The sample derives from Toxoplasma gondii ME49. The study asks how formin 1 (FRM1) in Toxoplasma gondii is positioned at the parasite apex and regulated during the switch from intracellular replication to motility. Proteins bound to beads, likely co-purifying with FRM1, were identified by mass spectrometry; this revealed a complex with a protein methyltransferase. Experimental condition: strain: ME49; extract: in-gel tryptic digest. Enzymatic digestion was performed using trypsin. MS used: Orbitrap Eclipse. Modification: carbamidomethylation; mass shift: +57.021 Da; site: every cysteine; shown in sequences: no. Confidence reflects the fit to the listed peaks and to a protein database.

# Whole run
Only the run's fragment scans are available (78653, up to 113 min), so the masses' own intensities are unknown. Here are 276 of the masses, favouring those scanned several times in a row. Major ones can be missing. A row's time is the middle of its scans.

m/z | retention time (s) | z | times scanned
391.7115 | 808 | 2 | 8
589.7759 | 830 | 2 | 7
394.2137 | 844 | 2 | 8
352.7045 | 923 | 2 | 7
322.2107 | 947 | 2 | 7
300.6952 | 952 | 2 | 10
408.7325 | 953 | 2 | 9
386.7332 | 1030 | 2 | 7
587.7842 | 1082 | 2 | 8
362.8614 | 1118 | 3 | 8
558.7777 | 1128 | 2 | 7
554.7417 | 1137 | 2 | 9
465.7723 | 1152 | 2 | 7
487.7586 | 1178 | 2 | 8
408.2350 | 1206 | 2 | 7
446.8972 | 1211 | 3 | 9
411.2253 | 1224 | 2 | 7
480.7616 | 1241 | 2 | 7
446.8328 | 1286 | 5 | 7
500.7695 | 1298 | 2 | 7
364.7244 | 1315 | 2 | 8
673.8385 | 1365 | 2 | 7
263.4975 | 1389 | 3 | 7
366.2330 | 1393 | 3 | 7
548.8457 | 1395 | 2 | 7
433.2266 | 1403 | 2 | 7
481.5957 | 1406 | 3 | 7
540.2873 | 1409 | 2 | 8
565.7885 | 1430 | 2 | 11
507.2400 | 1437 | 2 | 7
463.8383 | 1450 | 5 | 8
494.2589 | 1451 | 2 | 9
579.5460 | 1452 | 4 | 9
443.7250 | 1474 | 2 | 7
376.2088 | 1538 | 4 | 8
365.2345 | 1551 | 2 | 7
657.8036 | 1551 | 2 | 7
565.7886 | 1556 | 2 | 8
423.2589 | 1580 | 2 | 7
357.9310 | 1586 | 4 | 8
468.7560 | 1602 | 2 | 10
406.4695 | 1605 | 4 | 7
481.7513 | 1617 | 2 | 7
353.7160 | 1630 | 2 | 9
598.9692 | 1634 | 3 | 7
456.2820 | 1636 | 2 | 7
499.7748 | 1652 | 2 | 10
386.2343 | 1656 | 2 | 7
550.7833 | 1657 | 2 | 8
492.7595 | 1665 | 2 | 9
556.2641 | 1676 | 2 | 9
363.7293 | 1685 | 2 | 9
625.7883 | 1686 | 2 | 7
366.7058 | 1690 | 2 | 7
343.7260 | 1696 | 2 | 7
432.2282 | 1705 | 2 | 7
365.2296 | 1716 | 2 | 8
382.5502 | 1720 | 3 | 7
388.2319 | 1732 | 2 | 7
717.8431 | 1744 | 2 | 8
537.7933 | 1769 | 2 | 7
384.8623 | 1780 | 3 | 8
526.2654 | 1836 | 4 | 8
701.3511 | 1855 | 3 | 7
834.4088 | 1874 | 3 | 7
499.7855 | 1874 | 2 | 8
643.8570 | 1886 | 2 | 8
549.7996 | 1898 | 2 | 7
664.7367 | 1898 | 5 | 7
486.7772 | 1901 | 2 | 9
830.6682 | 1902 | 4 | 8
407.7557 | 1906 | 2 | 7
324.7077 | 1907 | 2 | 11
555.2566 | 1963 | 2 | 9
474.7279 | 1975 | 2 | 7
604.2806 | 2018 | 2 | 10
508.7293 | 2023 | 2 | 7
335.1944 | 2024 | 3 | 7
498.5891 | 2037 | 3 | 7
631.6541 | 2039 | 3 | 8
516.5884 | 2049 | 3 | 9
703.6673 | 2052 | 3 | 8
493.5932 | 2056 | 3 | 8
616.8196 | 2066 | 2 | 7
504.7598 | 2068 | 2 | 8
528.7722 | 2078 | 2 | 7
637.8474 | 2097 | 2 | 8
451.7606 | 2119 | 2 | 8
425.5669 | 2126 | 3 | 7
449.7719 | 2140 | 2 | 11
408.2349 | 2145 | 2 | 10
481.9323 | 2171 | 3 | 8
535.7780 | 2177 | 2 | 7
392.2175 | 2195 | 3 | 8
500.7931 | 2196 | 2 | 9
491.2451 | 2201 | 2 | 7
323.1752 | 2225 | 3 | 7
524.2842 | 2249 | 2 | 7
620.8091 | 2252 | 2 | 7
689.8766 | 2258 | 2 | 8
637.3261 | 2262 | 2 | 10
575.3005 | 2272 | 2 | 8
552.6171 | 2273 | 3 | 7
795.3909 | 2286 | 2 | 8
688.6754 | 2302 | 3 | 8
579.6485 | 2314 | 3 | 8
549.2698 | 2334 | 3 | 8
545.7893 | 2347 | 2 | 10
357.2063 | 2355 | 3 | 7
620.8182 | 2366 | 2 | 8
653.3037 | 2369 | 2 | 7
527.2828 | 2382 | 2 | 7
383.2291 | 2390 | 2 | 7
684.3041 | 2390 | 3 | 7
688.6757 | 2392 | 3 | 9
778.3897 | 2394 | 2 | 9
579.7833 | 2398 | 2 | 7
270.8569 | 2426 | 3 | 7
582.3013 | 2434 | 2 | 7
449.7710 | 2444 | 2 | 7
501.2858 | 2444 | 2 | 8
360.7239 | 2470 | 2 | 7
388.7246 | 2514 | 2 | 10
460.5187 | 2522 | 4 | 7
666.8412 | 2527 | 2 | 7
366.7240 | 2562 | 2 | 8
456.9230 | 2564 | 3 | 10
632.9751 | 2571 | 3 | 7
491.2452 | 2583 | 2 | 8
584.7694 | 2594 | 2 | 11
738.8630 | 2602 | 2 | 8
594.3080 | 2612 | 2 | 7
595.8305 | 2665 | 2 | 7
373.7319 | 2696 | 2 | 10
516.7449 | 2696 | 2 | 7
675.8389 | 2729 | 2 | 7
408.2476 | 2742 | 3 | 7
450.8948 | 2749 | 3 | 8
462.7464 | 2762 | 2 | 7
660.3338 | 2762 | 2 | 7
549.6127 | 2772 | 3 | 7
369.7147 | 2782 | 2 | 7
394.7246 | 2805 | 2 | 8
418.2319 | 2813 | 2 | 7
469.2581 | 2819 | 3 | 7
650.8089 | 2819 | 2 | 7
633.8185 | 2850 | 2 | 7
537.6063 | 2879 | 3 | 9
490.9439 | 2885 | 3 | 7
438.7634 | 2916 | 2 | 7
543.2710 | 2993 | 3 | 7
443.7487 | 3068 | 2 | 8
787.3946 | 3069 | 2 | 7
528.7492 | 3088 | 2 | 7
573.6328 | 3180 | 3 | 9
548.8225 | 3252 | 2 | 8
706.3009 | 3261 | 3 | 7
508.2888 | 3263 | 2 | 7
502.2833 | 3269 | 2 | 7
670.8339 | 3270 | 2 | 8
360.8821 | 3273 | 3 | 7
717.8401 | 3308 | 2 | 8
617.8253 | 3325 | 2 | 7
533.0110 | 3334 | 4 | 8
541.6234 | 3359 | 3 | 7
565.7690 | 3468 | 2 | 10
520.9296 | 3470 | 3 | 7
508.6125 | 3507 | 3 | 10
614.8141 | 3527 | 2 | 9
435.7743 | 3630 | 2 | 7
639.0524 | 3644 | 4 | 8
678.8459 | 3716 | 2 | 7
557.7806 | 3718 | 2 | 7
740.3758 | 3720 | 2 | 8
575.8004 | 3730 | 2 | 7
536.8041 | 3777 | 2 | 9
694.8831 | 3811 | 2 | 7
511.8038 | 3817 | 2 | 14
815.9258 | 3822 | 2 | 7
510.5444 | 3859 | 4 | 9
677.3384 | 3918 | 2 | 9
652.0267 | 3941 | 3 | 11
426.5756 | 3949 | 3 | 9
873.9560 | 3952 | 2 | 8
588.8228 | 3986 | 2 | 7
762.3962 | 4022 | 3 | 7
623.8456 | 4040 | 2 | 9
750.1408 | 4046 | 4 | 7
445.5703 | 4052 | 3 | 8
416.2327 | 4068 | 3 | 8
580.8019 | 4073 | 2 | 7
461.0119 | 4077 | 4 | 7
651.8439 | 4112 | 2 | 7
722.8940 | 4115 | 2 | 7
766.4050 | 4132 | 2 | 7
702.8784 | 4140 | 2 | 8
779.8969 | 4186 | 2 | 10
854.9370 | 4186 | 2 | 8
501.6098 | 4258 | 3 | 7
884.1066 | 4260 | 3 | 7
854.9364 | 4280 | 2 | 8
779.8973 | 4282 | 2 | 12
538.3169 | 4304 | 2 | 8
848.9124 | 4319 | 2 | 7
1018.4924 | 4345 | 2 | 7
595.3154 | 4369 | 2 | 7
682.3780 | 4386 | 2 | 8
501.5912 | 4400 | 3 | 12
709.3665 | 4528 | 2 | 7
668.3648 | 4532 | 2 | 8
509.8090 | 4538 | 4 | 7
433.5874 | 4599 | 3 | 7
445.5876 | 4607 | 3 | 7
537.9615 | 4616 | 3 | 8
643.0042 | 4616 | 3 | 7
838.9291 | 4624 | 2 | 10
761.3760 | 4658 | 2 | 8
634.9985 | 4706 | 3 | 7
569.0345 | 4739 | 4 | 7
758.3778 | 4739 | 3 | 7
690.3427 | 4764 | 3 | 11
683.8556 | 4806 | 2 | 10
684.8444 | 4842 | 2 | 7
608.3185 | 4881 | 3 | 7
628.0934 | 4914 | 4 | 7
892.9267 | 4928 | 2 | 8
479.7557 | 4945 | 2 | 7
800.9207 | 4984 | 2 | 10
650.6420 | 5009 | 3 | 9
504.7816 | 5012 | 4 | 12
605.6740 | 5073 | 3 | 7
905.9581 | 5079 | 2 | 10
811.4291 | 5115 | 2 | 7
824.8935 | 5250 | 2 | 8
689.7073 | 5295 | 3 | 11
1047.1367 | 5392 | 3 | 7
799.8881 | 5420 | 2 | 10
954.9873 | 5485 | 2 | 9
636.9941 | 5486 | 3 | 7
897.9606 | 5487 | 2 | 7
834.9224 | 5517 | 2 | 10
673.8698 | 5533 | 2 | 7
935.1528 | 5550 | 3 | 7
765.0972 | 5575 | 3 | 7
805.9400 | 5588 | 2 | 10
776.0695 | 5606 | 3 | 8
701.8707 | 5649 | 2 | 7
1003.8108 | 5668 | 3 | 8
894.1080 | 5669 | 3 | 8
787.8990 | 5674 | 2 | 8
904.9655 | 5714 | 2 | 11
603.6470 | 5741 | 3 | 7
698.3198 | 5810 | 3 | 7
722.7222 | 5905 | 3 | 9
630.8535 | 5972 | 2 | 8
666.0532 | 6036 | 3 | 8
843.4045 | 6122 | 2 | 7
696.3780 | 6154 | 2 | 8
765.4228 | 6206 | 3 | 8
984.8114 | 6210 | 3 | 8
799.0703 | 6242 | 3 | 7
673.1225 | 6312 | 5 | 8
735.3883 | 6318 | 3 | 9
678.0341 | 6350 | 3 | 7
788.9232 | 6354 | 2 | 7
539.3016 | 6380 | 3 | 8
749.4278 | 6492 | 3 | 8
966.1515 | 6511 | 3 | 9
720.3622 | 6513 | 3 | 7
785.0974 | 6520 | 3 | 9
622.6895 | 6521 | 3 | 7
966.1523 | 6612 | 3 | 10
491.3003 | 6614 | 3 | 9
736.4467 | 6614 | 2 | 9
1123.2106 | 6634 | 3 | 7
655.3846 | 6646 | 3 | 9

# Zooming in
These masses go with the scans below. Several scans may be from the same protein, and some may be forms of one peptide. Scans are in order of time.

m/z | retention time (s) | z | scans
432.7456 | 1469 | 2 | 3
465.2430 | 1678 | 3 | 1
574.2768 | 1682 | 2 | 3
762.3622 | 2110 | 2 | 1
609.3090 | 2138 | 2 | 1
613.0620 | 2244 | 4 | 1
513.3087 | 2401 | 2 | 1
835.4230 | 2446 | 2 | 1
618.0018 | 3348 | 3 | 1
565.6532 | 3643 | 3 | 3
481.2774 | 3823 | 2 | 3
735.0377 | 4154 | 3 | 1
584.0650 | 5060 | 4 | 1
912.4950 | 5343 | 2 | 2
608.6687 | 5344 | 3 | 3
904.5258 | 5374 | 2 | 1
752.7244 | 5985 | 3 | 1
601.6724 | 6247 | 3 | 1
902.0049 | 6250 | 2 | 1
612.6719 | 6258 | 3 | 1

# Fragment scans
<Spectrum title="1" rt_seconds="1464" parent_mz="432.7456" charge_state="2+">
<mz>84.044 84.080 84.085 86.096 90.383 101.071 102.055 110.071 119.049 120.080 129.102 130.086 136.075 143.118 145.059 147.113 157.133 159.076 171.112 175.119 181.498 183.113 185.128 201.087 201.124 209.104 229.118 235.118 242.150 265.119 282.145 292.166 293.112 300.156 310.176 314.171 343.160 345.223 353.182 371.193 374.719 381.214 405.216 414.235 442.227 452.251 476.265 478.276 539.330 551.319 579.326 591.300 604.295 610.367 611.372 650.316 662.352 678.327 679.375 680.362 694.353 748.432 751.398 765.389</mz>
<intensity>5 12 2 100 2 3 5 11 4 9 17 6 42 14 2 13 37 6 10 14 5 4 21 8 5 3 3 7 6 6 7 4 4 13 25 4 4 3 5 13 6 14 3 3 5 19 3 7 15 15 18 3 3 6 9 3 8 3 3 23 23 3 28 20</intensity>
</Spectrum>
Peptide matches:
* LAEVAAYK, probability 0.99
From: Peptidase M16 inactive domain-containing protein (TGRH88_047260, A0A7J6K1V2)
Marked peaks:
| m/z | ion |
|---|---|
| 84.044 | Imm-E-H2O |
| 84.080 | Imm-K-NH3 |
| 86.096 | Imm-L/I |
| 102.055 | Imm-E |
| 129.102 | y1-H2O |
| 130.086 | y1-NH3 |
| 136.075 | Imm-Y |
| 143.118 | internal VA-CO |
| 147.113 | y1 |
| 157.133 | a2 |
| 171.112 | internal VA |
| 185.128 | b2 |
| 201.087 | internal AE |
| 201.124 | internal EV-CO |
| 229.118 | internal EV |
| 242.150 | internal VAA |
| 282.145 | internal AEV-H2O |
| 292.166 | y2-H2O |
| 300.156 | internal AEV |
| 310.176 | y2 |
| 314.171 | b3 |
| 371.193 | internal AEVA |
| 381.214 | y3 |
| 405.216 | internal VAAY |
| 452.251 | y4 |
| 551.319 | y5 |
| 662.352 | y6-H2O |
| 680.362 | y6 |
| 751.398 | y7 |

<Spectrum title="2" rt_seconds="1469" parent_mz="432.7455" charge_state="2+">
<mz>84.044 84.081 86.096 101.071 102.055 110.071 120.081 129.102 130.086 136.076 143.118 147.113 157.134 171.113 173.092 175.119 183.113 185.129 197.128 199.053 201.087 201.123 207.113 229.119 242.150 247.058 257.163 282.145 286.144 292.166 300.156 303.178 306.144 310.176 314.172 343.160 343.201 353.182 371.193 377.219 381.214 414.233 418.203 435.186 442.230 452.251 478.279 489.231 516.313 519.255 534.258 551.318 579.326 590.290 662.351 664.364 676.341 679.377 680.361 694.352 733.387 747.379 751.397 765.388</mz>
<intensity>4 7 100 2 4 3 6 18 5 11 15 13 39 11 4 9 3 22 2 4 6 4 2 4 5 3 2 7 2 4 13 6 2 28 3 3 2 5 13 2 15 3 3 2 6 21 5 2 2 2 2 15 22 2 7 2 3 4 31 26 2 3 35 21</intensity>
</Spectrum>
Same precursor as scan 1 and at about the same time. The peaks in common include scan 1's b3, y1, y2, y3, y4, y5, y6 and y7.
Peptide matches:
* LAEVAAYK, probability 0.99
From: Peptidase M16 inactive domain-containing protein (TGRH88_047260, A0A7J6K1V2)
Marked peaks:
| m/z | ion |
|---|---|
| 84.044 | Imm-E-H2O |
| 84.081 | Imm-K-NH3 |
| 86.096 | Imm-L/I |
| 102.055 | Imm-E |
| 129.102 | y1-H2O |
| 130.086 | y1-NH3 |
| 136.076 | Imm-Y |
| 143.118 | internal VA-CO |
| 147.113 | y1 |
| 157.134 | a2 |
| 171.113 | internal VA |
| 173.092 | internal AE-CO |
| 185.129 | b2 |
| 201.087 | internal AE |
| 201.123 | internal EV-CO |
| 229.119 | internal EV |
| 242.150 | internal VAA |
| 282.145 | internal AEV-H2O |
| 292.166 | y2-H2O |
| 300.156 | internal AEV |
| 306.144 | internal AAY |
| 310.176 | y2 |
| 314.172 | b3 |
| 371.193 | internal AEVA |
| 381.214 | y3 |
| 452.251 | y4 |
| 551.318 | y5 |
| 662.351 | y6-H2O |
| 680.361 | y6 |
| 733.387 | y7-H2O |
| 751.397 | y7 |

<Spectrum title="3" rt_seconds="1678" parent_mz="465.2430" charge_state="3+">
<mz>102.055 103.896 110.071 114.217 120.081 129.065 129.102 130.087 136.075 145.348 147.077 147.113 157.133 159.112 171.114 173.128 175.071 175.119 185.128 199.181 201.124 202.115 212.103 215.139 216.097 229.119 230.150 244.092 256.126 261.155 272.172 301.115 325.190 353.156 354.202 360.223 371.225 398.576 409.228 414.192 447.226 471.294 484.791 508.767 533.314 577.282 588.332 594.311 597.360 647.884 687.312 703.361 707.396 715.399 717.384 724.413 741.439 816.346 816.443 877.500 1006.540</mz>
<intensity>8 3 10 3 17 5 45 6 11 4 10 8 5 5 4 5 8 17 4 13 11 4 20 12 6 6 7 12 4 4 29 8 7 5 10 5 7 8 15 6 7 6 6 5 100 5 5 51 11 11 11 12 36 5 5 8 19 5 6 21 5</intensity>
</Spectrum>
Peptide matches:
* SSVNEGLLGQHPR, probability 0.99
From: Uncharacterized protein (TGME49_265090, S8F2J8)
Marked peaks:
| m/z | ion |
|---|---|
| 102.055 | Imm-E |
| 110.071 | Imm-H |
| 147.077 | a2 |
| 175.071 | b2 |
| 175.119 | y1 |
| 256.126 | b3-H2O |
| 272.172 | y2 |
| 301.115 | internal NEG |
| 354.202 | y6²⁺ |
| 409.228 | y3 |
| 577.282 | y5-NH3 |
| 594.311 | y5 |
| 707.396 | y6 |
| 877.500 | y8 |
| 1006.540 | y9 |

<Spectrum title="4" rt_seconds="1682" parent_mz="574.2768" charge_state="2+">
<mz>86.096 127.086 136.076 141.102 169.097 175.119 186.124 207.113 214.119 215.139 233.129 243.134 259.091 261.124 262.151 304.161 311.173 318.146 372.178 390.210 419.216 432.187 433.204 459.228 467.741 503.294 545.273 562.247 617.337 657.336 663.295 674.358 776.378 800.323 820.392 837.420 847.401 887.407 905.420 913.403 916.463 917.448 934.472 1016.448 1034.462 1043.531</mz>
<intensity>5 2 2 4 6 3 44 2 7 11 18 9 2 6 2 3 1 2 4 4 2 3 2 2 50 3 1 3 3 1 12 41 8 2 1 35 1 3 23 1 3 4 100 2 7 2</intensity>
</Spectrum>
Peptide matches:
* LEELTEEER, probability 0.99
From: Peptidase M16 inactive domain-containing protein (TGRH88_047260, A0A7J6K1V2)
Marked peaks:
| m/z | ion |
|---|---|
| 86.096 | Imm-L/I |
| 175.119 | y1 |
| 215.139 | a2 |
| 243.134 | b2 |
| 304.161 | y2 |
| 372.178 | b3 |
| 433.204 | y3 |
| 562.247 | y4 |
| 663.295 | y5 |
| 776.378 | y6 |
| 887.407 | y7-H2O |
| 905.420 | y7 |
| 1016.448 | y8-H2O |
| 1034.462 | y8 |

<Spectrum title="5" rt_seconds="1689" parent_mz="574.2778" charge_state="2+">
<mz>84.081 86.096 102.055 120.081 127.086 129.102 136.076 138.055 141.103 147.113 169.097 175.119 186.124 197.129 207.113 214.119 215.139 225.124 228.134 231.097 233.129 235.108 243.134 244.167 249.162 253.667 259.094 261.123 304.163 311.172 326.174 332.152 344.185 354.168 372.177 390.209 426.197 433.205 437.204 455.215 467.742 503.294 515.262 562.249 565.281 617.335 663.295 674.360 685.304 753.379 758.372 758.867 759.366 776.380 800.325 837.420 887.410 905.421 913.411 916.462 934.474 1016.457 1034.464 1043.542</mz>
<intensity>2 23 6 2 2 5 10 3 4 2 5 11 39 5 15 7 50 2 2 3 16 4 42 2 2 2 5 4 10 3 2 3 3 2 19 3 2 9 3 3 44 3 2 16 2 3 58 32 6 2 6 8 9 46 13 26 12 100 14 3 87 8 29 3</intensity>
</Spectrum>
Same precursor as scan 4 and at about the same time. Recurring here: that scan's y1, y2, y3, y4, y5, y6, y7 and y8.
Peptide matches:
* LEELTEEER, probability 0.99
From: Peptidase M16 inactive domain-containing protein (TGRH88_047260, A0A7J6K1V2)
Marked peaks:
| m/z | ion |
|---|---|
| 86.096 | Imm-L/I |
| 102.055 | Imm-E |
| 175.119 | y1 |
| 215.139 | a2 |
| 225.124 | b2-H2O |
| 231.097 | internal TE |
| 243.134 | b2 |
| 259.094 | internal EE |
| 304.163 | y2 |
| 332.152 | y5²⁺ |
| 344.185 | a3 |
| 354.168 | b3-H2O |
| 372.177 | b3 |
| 433.205 | y3 |
| 562.249 | y4 |
| 663.295 | y5 |
| 758.372 | y6-H2O |
| 776.380 | y6 |
| 887.410 | y7-H2O |
| 905.421 | y7 |
| 1016.457 | y8-H2O |
| 1034.464 | y8 |

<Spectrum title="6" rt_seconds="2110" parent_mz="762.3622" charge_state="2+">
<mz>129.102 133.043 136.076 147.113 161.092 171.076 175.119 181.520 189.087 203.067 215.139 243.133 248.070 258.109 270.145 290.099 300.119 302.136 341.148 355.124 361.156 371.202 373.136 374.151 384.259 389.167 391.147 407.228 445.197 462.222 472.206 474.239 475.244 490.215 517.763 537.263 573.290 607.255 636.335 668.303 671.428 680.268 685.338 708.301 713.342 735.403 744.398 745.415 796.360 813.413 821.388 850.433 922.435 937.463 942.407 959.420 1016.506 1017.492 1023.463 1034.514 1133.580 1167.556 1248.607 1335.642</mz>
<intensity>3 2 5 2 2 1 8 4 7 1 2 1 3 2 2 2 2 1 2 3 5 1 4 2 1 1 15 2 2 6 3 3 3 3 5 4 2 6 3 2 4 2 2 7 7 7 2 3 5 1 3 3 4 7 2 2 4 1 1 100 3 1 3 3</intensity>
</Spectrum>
Peptide matches:
* TSSDVPSDVVSSSTR, probability 0.99
From: Uncharacterized protein (TGME49_265090, S8F2J8)
Marked peaks:
| m/z | ion |
|---|---|
| 161.092 | a2 |
| 171.076 | b2-H2O |
| 175.119 | y1 |
| 189.087 | b2 |
| 203.067 | internal SD |
| 258.109 | b3-H2O |
| 290.099 | internal SSD |
| 300.119 | internal PSD |
| 302.136 | internal SDV |
| 373.136 | b4-H2O |
| 389.167 | internal SSDV |
| 391.147 | b4 |
| 462.222 | a5 |
| 472.206 | b5-H2O |
| 490.215 | b5 |
| 517.763 | y10²⁺ |
| 537.263 | y5 |
| 636.335 | y6 |
| 735.403 | y7 |
| 850.433 | y8 |
| 937.463 | y9 |
| 1016.506 | y10-H2O |
| 1017.492 | y10-NH3 |
| 1034.514 | y10 |
| 1133.580 | y11 |
| 1248.607 | y12 |
| 1335.642 | y13 |
Probably mixed in: VPQDNNQYCSGTTLTGCNEK [z=3] - y1 147.113, y5 607.255, b6 668.303, y6 708.301, b7 796.360, y7 821.388, y8 922.435, b8 959.420

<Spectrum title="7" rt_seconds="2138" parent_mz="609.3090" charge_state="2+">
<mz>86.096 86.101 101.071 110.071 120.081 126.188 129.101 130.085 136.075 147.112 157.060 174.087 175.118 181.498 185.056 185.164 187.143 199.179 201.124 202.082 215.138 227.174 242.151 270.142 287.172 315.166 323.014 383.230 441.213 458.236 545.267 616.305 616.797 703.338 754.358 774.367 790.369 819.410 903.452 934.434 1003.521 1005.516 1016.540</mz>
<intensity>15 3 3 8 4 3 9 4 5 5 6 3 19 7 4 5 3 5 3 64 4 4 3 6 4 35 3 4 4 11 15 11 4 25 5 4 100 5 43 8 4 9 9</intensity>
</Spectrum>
Peptide matches:
* SNLLSSASPADR, probability 0.99
From: Uncharacterized protein (TGME49_265090, S8F2J8)
Marked peaks:
| m/z | ion |
|---|---|
| 86.096 | Imm-L/I |
| 174.087 | a2 |
| 175.118 | y1 |
| 185.056 | b2-NH3 |
| 199.179 | internal LL-CO |
| 201.124 | internal LS |
| 202.082 | b2 |
| 227.174 | internal LL |
| 287.172 | a3 |
| 315.166 | b3 |
| 441.213 | y4-NH3 |
| 458.236 | y4 |
| 545.267 | y5 |
| 616.305 | y6 |
| 703.338 | y7 |
| 790.369 | y8 |
| 903.452 | y9 |
| 1016.540 | y10 |

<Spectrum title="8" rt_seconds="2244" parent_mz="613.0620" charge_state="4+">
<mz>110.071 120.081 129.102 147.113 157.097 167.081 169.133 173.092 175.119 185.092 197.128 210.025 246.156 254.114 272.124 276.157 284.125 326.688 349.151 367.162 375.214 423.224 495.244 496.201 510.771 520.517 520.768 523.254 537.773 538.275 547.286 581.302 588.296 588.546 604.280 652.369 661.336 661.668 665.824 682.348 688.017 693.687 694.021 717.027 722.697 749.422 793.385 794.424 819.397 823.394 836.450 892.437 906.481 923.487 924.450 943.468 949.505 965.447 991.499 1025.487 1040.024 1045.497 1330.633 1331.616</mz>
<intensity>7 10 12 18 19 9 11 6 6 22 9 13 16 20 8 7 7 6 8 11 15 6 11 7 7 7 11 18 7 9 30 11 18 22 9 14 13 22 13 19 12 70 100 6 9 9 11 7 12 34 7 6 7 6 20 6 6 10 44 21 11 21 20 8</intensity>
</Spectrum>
Peptide matches:
* VPSSPPTPK[Trimethyl]ADPSTPEHTSAFEK, probability 0.85
From: Peptidase M16 inactive domain-containing protein (TGRH88_047260, A0A7J6K1V2)
Marked peaks:
| m/z | ion |
|---|---|
| 110.071 | Imm-H |
| 120.081 | Imm-F |
| 129.102 | y1-H2O |
| 147.113 | y1 |
| 169.133 | a2 |
| 197.128 | b2 |
| 254.114 | internal PSS-H2O |
| 272.124 | internal PSS |
| 276.157 | y2 |
| 284.125 | internal ADP |
| 423.224 | y3 |
| 523.254 | y9²⁺ |
| 547.286 | b6-H2O |
| 581.302 | y5 |
| 588.296 | y22⁴⁺ |
| 588.546 | y22⁴⁺ iso1 |
| 652.369 | internal PTPK[Trimethyl]AD |
| 661.336 | y18³⁺ |
| 661.668 | y18³⁺ iso1 |
| 665.824 | y12²⁺ |
| 682.348 | y6 |
| 693.687 | y19³⁺ |
| 694.021 | y19³⁺ iso1 |
| 722.697 | y20³⁺ |
| 819.397 | y7 |
| 892.437 | y16²⁺ |
| 991.499 | y18²⁺ |
| 1040.024 | y19²⁺ |
| 1045.497 | y9 |
| 1330.633 | y12 |

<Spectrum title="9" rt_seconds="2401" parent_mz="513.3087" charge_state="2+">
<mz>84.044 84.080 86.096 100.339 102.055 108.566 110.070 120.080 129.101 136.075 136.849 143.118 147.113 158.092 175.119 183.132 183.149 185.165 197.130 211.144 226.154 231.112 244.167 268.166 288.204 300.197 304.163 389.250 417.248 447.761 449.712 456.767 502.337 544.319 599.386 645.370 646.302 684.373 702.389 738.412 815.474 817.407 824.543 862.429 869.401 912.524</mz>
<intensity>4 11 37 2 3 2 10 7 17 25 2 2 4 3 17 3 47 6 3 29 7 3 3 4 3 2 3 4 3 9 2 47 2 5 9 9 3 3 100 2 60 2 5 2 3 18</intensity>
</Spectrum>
Peptide matches:
* IPLGTAQVAR, probability 0.99
From: Uncharacterized protein (TGME49_265090, S8F2J8)
Marked peaks:
| m/z | ion |
|---|---|
| 84.044 | Imm-Q-NH3 |
| 86.096 | Imm-L/I |
| 158.092 | y1-NH3 |
| 175.119 | y1 |
| 183.149 | a2 |
| 211.144 | b2 |
| 268.166 | internal PLG |
| 447.761 | y9-H2O²⁺ |
| 456.767 | y9²⁺ |
| 544.319 | y5 |
| 645.370 | y6 |
| 684.373 | y7-H2O |
| 702.389 | y7 |
| 815.474 | y8 |
| 912.524 | y9 |

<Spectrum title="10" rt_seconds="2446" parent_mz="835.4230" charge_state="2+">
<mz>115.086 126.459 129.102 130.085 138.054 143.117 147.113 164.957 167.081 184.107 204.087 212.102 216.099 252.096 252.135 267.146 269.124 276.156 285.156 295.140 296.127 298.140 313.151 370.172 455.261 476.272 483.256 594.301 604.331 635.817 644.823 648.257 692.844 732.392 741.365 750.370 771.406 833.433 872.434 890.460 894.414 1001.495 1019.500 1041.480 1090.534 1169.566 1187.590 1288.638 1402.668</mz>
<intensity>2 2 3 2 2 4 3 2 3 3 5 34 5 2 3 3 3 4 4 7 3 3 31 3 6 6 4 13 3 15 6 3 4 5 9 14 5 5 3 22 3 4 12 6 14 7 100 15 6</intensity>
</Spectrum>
Peptide matches:
* GLPNTPAEGTQQSLEK, probability 0.99
From: Uncharacterized protein (TGME49_265090, S8F2J8)
Marked peaks:
| m/z | ion |
|---|---|
| 129.102 | y1-H2O |
| 130.085 | y1-NH3 |
| 143.117 | a2 |
| 147.113 | y1 |
| 184.107 | internal PN-CO |
| 212.102 | internal PN |
| 216.099 | internal NT |
| 276.156 | y2 |
| 295.140 | internal PNT-H2O |
| 298.140 | internal PAE |
| 313.151 | internal PNT |
| 455.261 | a5 |
| 476.272 | y4 |
| 483.256 | b5 |
| 594.301 | y11²⁺ |
| 604.331 | y5 |
| 635.817 | y12-H2O²⁺ |
| 644.823 | y12²⁺ |
| 692.844 | y13-H2O²⁺ |
| 732.392 | y6 |
| 741.365 | y14-H2O²⁺ |
| 750.370 | y14²⁺ |
| 833.433 | y7 |
| 890.460 | y8 |
| 1001.495 | y9-H2O |
| 1019.500 | y9 |
| 1090.534 | y10 |
| 1187.590 | y11 |
| 1288.638 | y12 |

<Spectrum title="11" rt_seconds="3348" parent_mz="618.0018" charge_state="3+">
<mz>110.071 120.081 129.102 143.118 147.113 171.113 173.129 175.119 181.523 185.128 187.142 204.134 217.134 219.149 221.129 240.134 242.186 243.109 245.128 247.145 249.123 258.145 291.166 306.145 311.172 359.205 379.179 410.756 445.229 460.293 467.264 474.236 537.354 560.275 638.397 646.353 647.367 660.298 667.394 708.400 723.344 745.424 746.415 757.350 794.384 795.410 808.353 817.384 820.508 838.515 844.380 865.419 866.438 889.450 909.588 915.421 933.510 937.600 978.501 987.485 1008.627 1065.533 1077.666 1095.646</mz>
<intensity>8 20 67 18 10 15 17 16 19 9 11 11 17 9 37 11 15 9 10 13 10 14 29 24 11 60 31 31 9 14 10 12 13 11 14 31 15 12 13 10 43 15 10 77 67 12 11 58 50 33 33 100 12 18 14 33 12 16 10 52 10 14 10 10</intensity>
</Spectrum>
Peptide matches:
* LRPAVTLSVASPADDPSR, probability 0.99
From: Uncharacterized protein (TGME49_265090, S8F2J8)
Marked peaks:
| m/z | ion |
|---|---|
| 175.119 | y1 |
| 245.128 | y2-NH3 |
| 359.205 | y3 |
| 379.179 | y7²⁺ |
| 410.756 | b8-H2O²⁺ |
| 460.293 | b9-H2O²⁺ |
| 474.236 | y4 |
| 537.354 | b5 |
| 638.397 | b6 |
| 660.298 | y6 |
| 757.350 | y7 |
| 820.508 | b8-H2O |
| 838.515 | b8 |
| 844.380 | y8 |
| 909.588 | a9 |
| 915.421 | y9 |
| 937.600 | b9 |
| 1008.627 | b10 |
| 1095.646 | b11 |
Probably mixed in: GLSIAAYANAER [z=2] - b2 171.113, b3 258.145, y6 723.344, y7 794.384, y8 865.419, y9 978.501, y10 1065.533

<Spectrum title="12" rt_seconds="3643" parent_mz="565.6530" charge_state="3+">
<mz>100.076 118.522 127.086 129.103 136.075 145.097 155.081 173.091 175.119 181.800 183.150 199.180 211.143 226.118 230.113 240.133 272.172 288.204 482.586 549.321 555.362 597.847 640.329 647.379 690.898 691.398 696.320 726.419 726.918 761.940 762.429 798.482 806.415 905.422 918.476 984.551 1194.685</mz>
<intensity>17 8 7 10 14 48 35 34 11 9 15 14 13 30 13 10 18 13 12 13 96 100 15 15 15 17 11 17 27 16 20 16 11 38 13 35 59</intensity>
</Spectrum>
Peptide matches:
* ATAASVPIGEKDPLLGR, probability 0.99
From: Peptidase M16 inactive domain-containing protein (TGRH88_047260, A0A7J6K1V2)
Marked peaks:
| m/z | ion |
|---|---|
| 145.097 | a2 |
| 155.081 | b2-H2O |
| 173.091 | b2 |
| 175.119 | y1 |
| 183.150 | internal PI-CO |
| 211.143 | internal PI |
| 226.118 | b3-H2O |
| 230.113 | internal AAS |
| 549.321 | y10²⁺ |
| 555.362 | y5 |
| 597.847 | y11²⁺ |
| 640.329 | internal PIGEKD |
| 647.379 | y12²⁺ |
| 690.898 | y13²⁺ |
| 691.398 | y13²⁺ iso1 |
| 726.419 | y14²⁺ |
| 726.918 | y14²⁺ iso1 |
| 761.940 | y15²⁺ |
| 798.482 | y7 |
| 984.551 | y9 |
| 1194.685 | y11 |

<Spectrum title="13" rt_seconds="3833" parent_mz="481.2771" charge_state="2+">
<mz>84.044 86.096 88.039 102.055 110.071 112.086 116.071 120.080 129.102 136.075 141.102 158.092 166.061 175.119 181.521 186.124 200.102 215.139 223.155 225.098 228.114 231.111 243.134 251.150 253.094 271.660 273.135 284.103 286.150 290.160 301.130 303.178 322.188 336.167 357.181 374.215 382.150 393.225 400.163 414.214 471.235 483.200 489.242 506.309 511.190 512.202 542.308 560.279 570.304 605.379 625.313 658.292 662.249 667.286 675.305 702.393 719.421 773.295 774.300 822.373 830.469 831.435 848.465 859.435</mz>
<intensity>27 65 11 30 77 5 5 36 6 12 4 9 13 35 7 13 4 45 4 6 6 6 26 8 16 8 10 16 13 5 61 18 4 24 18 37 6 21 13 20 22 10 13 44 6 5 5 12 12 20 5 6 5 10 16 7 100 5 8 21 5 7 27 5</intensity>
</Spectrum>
Peptide matches:
* LENVLAFR, probability 0.99
From: Peptidase M16 inactive domain-containing protein (TGRH88_047260, A0A7J6K1V2)
Marked peaks:
| m/z | ion |
|---|---|
| 84.044 | Imm-E-H2O |
| 86.096 | Imm-L/I |
| 102.055 | Imm-E |
| 112.086 | Imm-R-NH3 |
| 120.080 | Imm-F |
| 158.092 | y1-NH3 |
| 175.119 | y1 |
| 215.139 | a2 |
| 243.134 | b2 |
| 322.188 | y2 |
| 357.181 | b3 |
| 393.225 | y3 |
| 506.309 | y4 |
| 605.379 | y5 |
| 702.393 | y6-NH3 |
| 719.421 | y6 |
| 831.435 | y7-NH3 |
| 848.465 | y7 |
Probably mixed in: YHLGVEFDHFDADAQR [z=4] - b2 301.130, y2 303.178, y3 374.215, b3 414.214, b4 471.235, y4 489.242, y5 560.279, b5 570.304, y6 675.305, y7 822.373

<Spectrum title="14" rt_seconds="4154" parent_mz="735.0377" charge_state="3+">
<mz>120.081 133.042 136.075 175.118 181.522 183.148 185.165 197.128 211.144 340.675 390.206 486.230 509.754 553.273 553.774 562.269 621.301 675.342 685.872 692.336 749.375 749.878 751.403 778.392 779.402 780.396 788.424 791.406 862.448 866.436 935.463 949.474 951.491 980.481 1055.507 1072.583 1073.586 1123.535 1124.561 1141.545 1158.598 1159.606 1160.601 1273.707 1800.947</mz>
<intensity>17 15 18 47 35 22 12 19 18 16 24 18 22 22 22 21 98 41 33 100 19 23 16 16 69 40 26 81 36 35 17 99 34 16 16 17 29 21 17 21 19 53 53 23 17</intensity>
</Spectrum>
Peptide matches:
* DVRDPPVSSTSLSAVAPYADR, probability 0.99
From: Uncharacterized protein (TGME49_265090, S8F2J8)
Marked peaks:
| m/z | ion |
|---|---|
| 136.075 | Imm-Y |
| 175.118 | y1 |
| 197.128 | internal PV |
| 340.675 | b6²⁺ |
| 390.206 | b7²⁺ |
| 486.230 | b4 |
| 562.269 | b11-H2O²⁺ |
| 621.301 | y5 |
| 692.336 | y6 |
| 779.402 | b7 |
| 791.406 | y7 |
| 862.448 | y8 |
| 866.436 | b8 |
| 935.463 | b9-H2O |
| 949.474 | y9 |
| 1123.535 | b11-H2O |
| 1141.545 | b11 |

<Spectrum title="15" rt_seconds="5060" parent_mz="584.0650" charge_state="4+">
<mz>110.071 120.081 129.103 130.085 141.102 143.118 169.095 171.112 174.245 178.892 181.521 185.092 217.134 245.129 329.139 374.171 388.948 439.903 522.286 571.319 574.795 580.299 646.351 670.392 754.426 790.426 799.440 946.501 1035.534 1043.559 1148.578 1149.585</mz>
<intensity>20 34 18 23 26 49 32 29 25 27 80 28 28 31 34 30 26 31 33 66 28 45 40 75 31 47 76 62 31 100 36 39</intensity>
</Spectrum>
Peptide matches:
* APSPSAPHVFSVLPFEVSSHLK, probability 0.90
From: Uncharacterized protein (TGME49_265090, S8F2J8)
Marked peaks:
| m/z | ion |
|---|---|
| 110.071 | Imm-H |
| 120.081 | Imm-F |
| 129.103 | y1-H2O |
| 130.085 | y1-NH3 |
| 141.102 | a2 |
| 169.095 | b2 |
| 185.092 | internal PS |
| 217.134 | internal PF-CO |
| 245.129 | internal PF |
| 374.171 | internal PFE |
| 522.286 | y9²⁺ |
| 571.319 | y5 |
| 580.299 | b12-H2O²⁺ |
| 670.392 | y6 |
| 799.440 | y7 |
| 946.501 | y8 |
| 1043.559 | y9 |

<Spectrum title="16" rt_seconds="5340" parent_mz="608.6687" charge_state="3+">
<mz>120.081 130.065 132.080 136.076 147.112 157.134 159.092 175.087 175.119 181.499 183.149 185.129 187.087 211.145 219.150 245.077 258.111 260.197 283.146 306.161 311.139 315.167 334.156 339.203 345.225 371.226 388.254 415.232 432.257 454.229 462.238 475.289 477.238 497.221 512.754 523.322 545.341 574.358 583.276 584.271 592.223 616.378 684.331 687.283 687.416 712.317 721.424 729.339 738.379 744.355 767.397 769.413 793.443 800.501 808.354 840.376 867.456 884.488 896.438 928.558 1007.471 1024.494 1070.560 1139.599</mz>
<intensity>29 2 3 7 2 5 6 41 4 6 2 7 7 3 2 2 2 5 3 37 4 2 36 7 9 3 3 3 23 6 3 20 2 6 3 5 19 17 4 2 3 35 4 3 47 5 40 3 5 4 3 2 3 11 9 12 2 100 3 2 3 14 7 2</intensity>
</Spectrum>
Peptide matches:
* LAPLQDEEQIAALSGIR, probability 0.99
From: Peptidase M16 inactive domain-containing protein (TGRH88_047260, A0A7J6K1V2)
Marked peaks:
| m/z | ion |
|---|---|
| 157.134 | a2 |
| 175.119 | y1 |
| 185.129 | b2 |
| 339.203 | internal PLQ |
| 345.225 | y3 |
| 371.226 | internal LSGI |
| 415.232 | y4-NH3 |
| 432.257 | y4 |
| 454.229 | internal PLQD |
| 523.322 | b5 |
| 545.341 | y5 |
| 583.276 | internal PLQDE |
| 616.378 | y6 |
| 687.416 | y7 |
| 712.317 | internal PLQDEE |
| 767.397 | b7 |
| 800.501 | y8 |
| 896.438 | b8 |
| 928.558 | y9 |
| 1007.471 | b9-NH3 |
| 1024.494 | b9 |

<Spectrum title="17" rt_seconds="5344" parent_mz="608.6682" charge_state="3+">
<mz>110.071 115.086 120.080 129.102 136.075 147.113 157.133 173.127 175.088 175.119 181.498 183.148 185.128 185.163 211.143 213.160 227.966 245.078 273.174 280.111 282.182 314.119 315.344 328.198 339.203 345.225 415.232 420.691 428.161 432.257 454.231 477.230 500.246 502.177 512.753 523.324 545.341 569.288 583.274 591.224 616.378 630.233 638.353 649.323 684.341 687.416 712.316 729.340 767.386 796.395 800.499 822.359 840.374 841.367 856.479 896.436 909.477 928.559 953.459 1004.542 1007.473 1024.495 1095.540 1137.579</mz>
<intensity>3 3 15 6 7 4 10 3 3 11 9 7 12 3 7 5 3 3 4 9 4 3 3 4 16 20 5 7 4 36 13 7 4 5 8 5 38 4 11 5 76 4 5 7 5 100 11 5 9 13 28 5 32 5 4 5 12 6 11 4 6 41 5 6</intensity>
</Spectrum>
The same precursor as scan 16 and at about the same time. Recurring here: scan 16's y1, y3, y4, y5, y6, y7, y8 and y9.
Peptide matches:
* LAPLQDEEQIAALSGIR, probability 0.99
From: Peptidase M16 inactive domain-containing protein (TGRH88_047260, A0A7J6K1V2)
Marked peaks:
| m/z | ion |
|---|---|
| 157.133 | a2 |
| 175.119 | y1 |
| 183.148 | internal PL-CO |
| 185.128 | b2 |
| 211.143 | internal PL |
| 245.078 | internal DE |
| 273.174 | y5²⁺ |
| 282.182 | b3 |
| 328.198 | y3-NH3 |
| 339.203 | internal PLQ |
| 345.225 | y3 |
| 415.232 | y4-NH3 |
| 432.257 | y4 |
| 454.231 | internal PLQD |
| 502.177 | internal QDEE |
| 523.324 | b5 |
| 545.341 | y5 |
| 583.274 | internal PLQDE |
| 616.378 | y6 |
| 638.353 | b6 |
| 687.416 | y7 |
| 712.316 | internal PLQDEE |
| 800.499 | y8 |
| 896.436 | b8 |
| 928.559 | y9 |
| 1007.473 | b9-NH3 |
| 1024.495 | b9 |
| 1137.579 | b10 |

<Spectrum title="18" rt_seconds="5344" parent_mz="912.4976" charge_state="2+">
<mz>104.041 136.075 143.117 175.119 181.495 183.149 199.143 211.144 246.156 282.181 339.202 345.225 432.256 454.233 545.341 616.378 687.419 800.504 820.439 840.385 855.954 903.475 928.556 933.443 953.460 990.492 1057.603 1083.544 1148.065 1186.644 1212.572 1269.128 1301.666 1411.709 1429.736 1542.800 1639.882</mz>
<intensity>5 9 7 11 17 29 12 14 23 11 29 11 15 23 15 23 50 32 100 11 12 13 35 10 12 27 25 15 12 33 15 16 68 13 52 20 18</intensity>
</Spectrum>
The same neutral mass as scan 17, at another charge and at about the same time. Recurring here: that scan's y1, y3, y4, y5, y6, y7, y8 and y9.
Peptide matches:
* LAPLQDEEQIAALSGIR, probability 0.99
From: Peptidase M16 inactive domain-containing protein (TGRH88_047260, A0A7J6K1V2)
Marked peaks:
| m/z | ion |
|---|---|
| 175.119 | y1 |
| 183.149 | internal PL-CO |
| 211.144 | internal PL |
| 282.181 | b3 |
| 339.202 | internal PLQ |
| 345.225 | y3 |
| 432.256 | y4 |
| 454.233 | internal PLQD |
| 545.341 | y5 |
| 616.378 | y6 |
| 687.419 | y7 |
| 800.504 | y8 |
| 820.439 | y15²⁺ |
| 855.954 | y16²⁺ |
| 928.556 | y9 |
| 1057.603 | y10 |
| 1186.644 | y11 |
| 1301.666 | y12 |
| 1411.709 | y13-H2O |
| 1429.736 | y13 |
| 1542.800 | y14 |
| 1639.882 | y15 |

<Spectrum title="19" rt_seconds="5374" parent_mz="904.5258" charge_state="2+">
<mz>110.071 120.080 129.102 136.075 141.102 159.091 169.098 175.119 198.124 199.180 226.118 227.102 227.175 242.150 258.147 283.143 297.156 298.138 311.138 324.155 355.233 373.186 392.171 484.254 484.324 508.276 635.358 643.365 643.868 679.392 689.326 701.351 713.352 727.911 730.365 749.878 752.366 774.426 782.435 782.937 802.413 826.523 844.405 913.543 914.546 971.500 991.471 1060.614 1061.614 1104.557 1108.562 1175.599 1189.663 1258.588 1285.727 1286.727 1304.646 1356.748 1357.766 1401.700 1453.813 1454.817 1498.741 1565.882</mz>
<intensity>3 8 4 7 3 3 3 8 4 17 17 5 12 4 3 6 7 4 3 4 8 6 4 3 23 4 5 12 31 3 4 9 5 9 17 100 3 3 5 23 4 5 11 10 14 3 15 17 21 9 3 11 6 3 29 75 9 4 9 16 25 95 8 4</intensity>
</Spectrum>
Peptide matches:
* LLQPAPQFSTQIPVLR, probability 0.99
From: Uncharacterized protein (TGME49_265090, S8F2J8)
Marked peaks:
| m/z | ion |
|---|---|
| 120.080 | Imm-F |
| 175.119 | y1 |
| 199.180 | a2 |
| 227.175 | b2 |
| 297.156 | internal QPA |
| 355.233 | b3 |
| 373.186 | internal PQF |
| 484.324 | y4 |
| 643.365 | y11²⁺ |
| 689.326 | internal PQFSTQ |
| 782.435 | y14-H2O²⁺ |
| 826.523 | y7 |
| 913.543 | y8 |
| 1060.614 | y9 |
| 1061.614 | y9 iso1 |
| 1285.727 | y11 |
| 1356.748 | y12 |
| 1453.813 | y13 |

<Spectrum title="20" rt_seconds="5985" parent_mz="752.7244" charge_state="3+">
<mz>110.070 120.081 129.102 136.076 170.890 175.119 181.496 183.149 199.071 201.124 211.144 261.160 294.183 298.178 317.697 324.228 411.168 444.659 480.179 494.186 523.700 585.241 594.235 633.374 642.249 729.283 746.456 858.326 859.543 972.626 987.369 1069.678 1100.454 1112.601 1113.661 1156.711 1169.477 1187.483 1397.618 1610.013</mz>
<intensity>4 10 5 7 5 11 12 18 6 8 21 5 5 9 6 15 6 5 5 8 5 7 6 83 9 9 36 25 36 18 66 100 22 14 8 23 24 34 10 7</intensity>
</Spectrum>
Peptide matches:
* HGESSGSSEELSPLLLPLTFR, probability 0.99
From: Uncharacterized protein (TGME49_265090, S8F2J8)
Marked peaks:
| m/z | ion |
|---|---|
| 110.070 | Imm-H |
| 120.081 | Imm-F |
| 175.119 | y1 |
| 183.149 | internal PL-CO |
| 201.124 | internal LS |
| 211.144 | internal PL |
| 298.178 | internal LSP |
| 324.228 | internal PLL |
| 411.168 | b4 |
| 480.179 | b5-H2O |
| 494.186 | b10²⁺ |
| 585.241 | b12-H2O²⁺ |
| 633.374 | y5 |
| 642.249 | b7 |
| 729.283 | b8 |
| 746.456 | y6 |
| 858.326 | b9 |
| 859.543 | y7 |
| 972.626 | y8 |
| 987.369 | b10 |
| 1069.678 | y9 |
| 1100.454 | b11 |
| 1156.711 | y10 |
| 1169.477 | b12-H2O |
| 1187.483 | b12 |
| 1397.618 | b14 |

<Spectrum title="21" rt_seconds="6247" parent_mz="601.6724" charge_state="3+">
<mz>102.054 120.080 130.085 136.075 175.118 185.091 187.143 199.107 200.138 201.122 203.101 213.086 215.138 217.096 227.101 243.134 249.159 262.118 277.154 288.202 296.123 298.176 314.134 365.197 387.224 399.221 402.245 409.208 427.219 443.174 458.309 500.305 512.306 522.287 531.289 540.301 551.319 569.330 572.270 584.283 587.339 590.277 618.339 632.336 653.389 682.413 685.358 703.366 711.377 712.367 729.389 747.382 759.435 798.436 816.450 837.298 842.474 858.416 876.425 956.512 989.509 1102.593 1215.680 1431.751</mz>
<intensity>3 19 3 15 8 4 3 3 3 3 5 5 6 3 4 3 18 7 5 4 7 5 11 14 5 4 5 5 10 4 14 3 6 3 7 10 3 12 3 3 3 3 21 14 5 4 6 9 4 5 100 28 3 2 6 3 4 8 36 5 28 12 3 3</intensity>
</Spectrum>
Peptide matches:
* TTLALSIFNIPTEVQR, probability 0.99
From: Peptidase M16 inactive domain-containing protein (TGRH88_047260, A0A7J6K1V2)
Marked peaks:
| m/z | ion |
|---|---|
| 102.054 | Imm-E |
| 120.080 | Imm-F |
| 175.118 | y1 |
| 185.091 | b2-H2O |
| 203.101 | b2 |
| 298.176 | b3-H2O |
| 365.197 | y6²⁺ |
| 387.224 | b4 |
| 402.245 | y3 |
| 427.219 | internal PTEV |
| 500.305 | b5 |
| 531.289 | y4 |
| 569.330 | b6-H2O |
| 587.339 | b6 |
| 632.336 | y5 |
| 682.413 | b7-H2O |
| 711.377 | y6-H2O |
| 712.367 | y6-NH3 |
| 729.389 | y6 |
| 842.474 | y7 |
| 956.512 | y8 |

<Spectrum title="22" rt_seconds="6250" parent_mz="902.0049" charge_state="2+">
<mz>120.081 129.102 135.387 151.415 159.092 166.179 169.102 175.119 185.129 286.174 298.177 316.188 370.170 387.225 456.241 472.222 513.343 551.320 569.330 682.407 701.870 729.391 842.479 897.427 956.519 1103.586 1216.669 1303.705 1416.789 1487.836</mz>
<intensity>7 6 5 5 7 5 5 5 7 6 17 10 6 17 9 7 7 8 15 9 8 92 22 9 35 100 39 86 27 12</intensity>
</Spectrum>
The same neutral mass as scan 21, in a different charge state and at about the same time. Shared peaks include scan 21's b4, y1, y6, y7 and y8.
Peptide matches:
* TTLALSIFNIPTEVQR, probability 0.99
From: Peptidase M16 inactive domain-containing protein (TGRH88_047260, A0A7J6K1V2)
Marked peaks:
| m/z | ion |
|---|---|
| 120.081 | Imm-F |
| 175.119 | y1 |
| 185.129 | internal LA |
| 298.177 | b3-H2O |
| 316.188 | b3 |
| 387.225 | b4 |
| 569.330 | b6-H2O |
| 729.391 | y6 |
| 842.479 | y7 |
| 956.519 | y8 |
| 1103.586 | y9 |
| 1216.669 | y10 |
| 1303.705 | y11 |
| 1416.789 | y12 |
| 1487.836 | y13 |

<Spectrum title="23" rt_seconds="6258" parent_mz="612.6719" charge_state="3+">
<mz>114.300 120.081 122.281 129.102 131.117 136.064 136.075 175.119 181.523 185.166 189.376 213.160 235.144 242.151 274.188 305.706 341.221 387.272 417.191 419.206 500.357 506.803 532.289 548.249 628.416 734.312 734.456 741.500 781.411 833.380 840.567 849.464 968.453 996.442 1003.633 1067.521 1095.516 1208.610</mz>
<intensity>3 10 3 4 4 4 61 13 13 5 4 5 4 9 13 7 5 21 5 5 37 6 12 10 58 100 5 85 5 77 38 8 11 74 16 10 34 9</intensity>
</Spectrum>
Peptide matches:
* RFDEADVYVIQLLVR, probability 0.99
From: Peptidase M16 inactive domain-containing protein (TGRH88_047260, A0A7J6K1V2)
Marked peaks:
| m/z | ion |
|---|---|
| 120.081 | Imm-F |
| 136.075 | Imm-Y |
| 175.119 | y1 |
| 185.166 | internal VI-CO |
| 213.160 | internal VI |
| 242.151 | internal IQ |
| 274.188 | y2 |
| 341.221 | internal VIQ |
| 387.272 | y3 |
| 417.191 | b7²⁺ |
| 419.206 | b3 |
| 500.357 | y4 |
| 548.249 | b4 |
| 628.416 | y5 |
| 734.312 | b6 |
| 741.500 | y6 |
| 833.380 | b7 |
| 840.567 | y7 |
| 968.453 | a8 |
| 996.442 | b8 |
| 1003.633 | y8 |
| 1067.521 | a9 |
| 1095.516 | b9 |

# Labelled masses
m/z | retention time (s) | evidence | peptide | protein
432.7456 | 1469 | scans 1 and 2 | LAEVAAYK | Peptidase M16 inactive domain-containing protein (A0A7J6K1V2)
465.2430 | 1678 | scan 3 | SSVNEGLLGQHPR | Uncharacterized protein (S8F2J8)
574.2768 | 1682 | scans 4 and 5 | LEELTEEER | Peptidase M16 inactive domain-containing protein (A0A7J6K1V2)
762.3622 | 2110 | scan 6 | TSSDVPSDVVSSSTR | Uncharacterized protein (S8F2J8)
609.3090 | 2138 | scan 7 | SNLLSSASPADR | Uncharacterized protein (S8F2J8)
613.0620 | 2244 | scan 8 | VPSSPPTPK[Trimethyl]ADPSTPEHTSAFEK | Peptidase M16 inactive domain-containing protein (A0A7J6K1V2)
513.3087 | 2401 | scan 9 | IPLGTAQVAR | Uncharacterized protein (S8F2J8)
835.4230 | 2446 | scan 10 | GLPNTPAEGTQQSLEK | Uncharacterized protein (S8F2J8)
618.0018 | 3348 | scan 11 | LRPAVTLSVASPADDPSR | Uncharacterized protein (S8F2J8)
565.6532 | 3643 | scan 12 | ATAASVPIGEKDPLLGR | Peptidase M16 inactive domain-containing protein (A0A7J6K1V2)
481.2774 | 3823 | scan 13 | LENVLAFR | Peptidase M16 inactive domain-containing protein (A0A7J6K1V2)
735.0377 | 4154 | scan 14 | DVRDPPVSSTSLSAVAPYADR | Uncharacterized protein (S8F2J8)
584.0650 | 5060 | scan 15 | APSPSAPHVFSVLPFEVSSHLK | Uncharacterized protein (S8F2J8)
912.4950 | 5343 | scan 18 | LAPLQDEEQIAALSGIR | Peptidase M16 inactive domain-containing protein (A0A7J6K1V2)
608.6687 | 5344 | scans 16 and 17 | LAPLQDEEQIAALSGIR | Peptidase M16 inactive domain-containing protein (A0A7J6K1V2)
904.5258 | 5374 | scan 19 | LLQPAPQFSTQIPVLR | Uncharacterized protein (S8F2J8)
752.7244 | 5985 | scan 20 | HGESSGSSEELSPLLLPLTFR | Uncharacterized protein (S8F2J8)
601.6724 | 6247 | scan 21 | TTLALSIFNIPTEVQR | Peptidase M16 inactive domain-containing protein (A0A7J6K1V2)
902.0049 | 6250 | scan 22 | TTLALSIFNIPTEVQR | Peptidase M16 inactive domain-containing protein (A0A7J6K1V2)
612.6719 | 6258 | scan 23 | RFDEADVYVIQLLVR | Peptidase M16 inactive domain-containing protein (A0A7J6K1V2)

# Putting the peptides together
- Scans 1, 2, 4, 5, 8, 12, 13, 16, 17, 18, 21, 22 and 23: 8 peptides of Peptidase M16 inactive domain-containing protein (TGRH88_047260, A0A7J6K1V2). These scans cover residues 32-54, 79-103, 112-144, 182-196, 201-209 and 252-259 of its 1742 residues.
- Scans 3, 6, 7, 9, 10, 11, 14, 15, 19 and 20: 10 peptides of Uncharacterized protein (TGME49_265090, S8F2J8). These scans cover residues 149-161, 345-365, 756-771, 1608-1625, 1652-1667, 1691-1705, 1784-1826, 1984-1993 and 2307-2318 of its 2476 residues.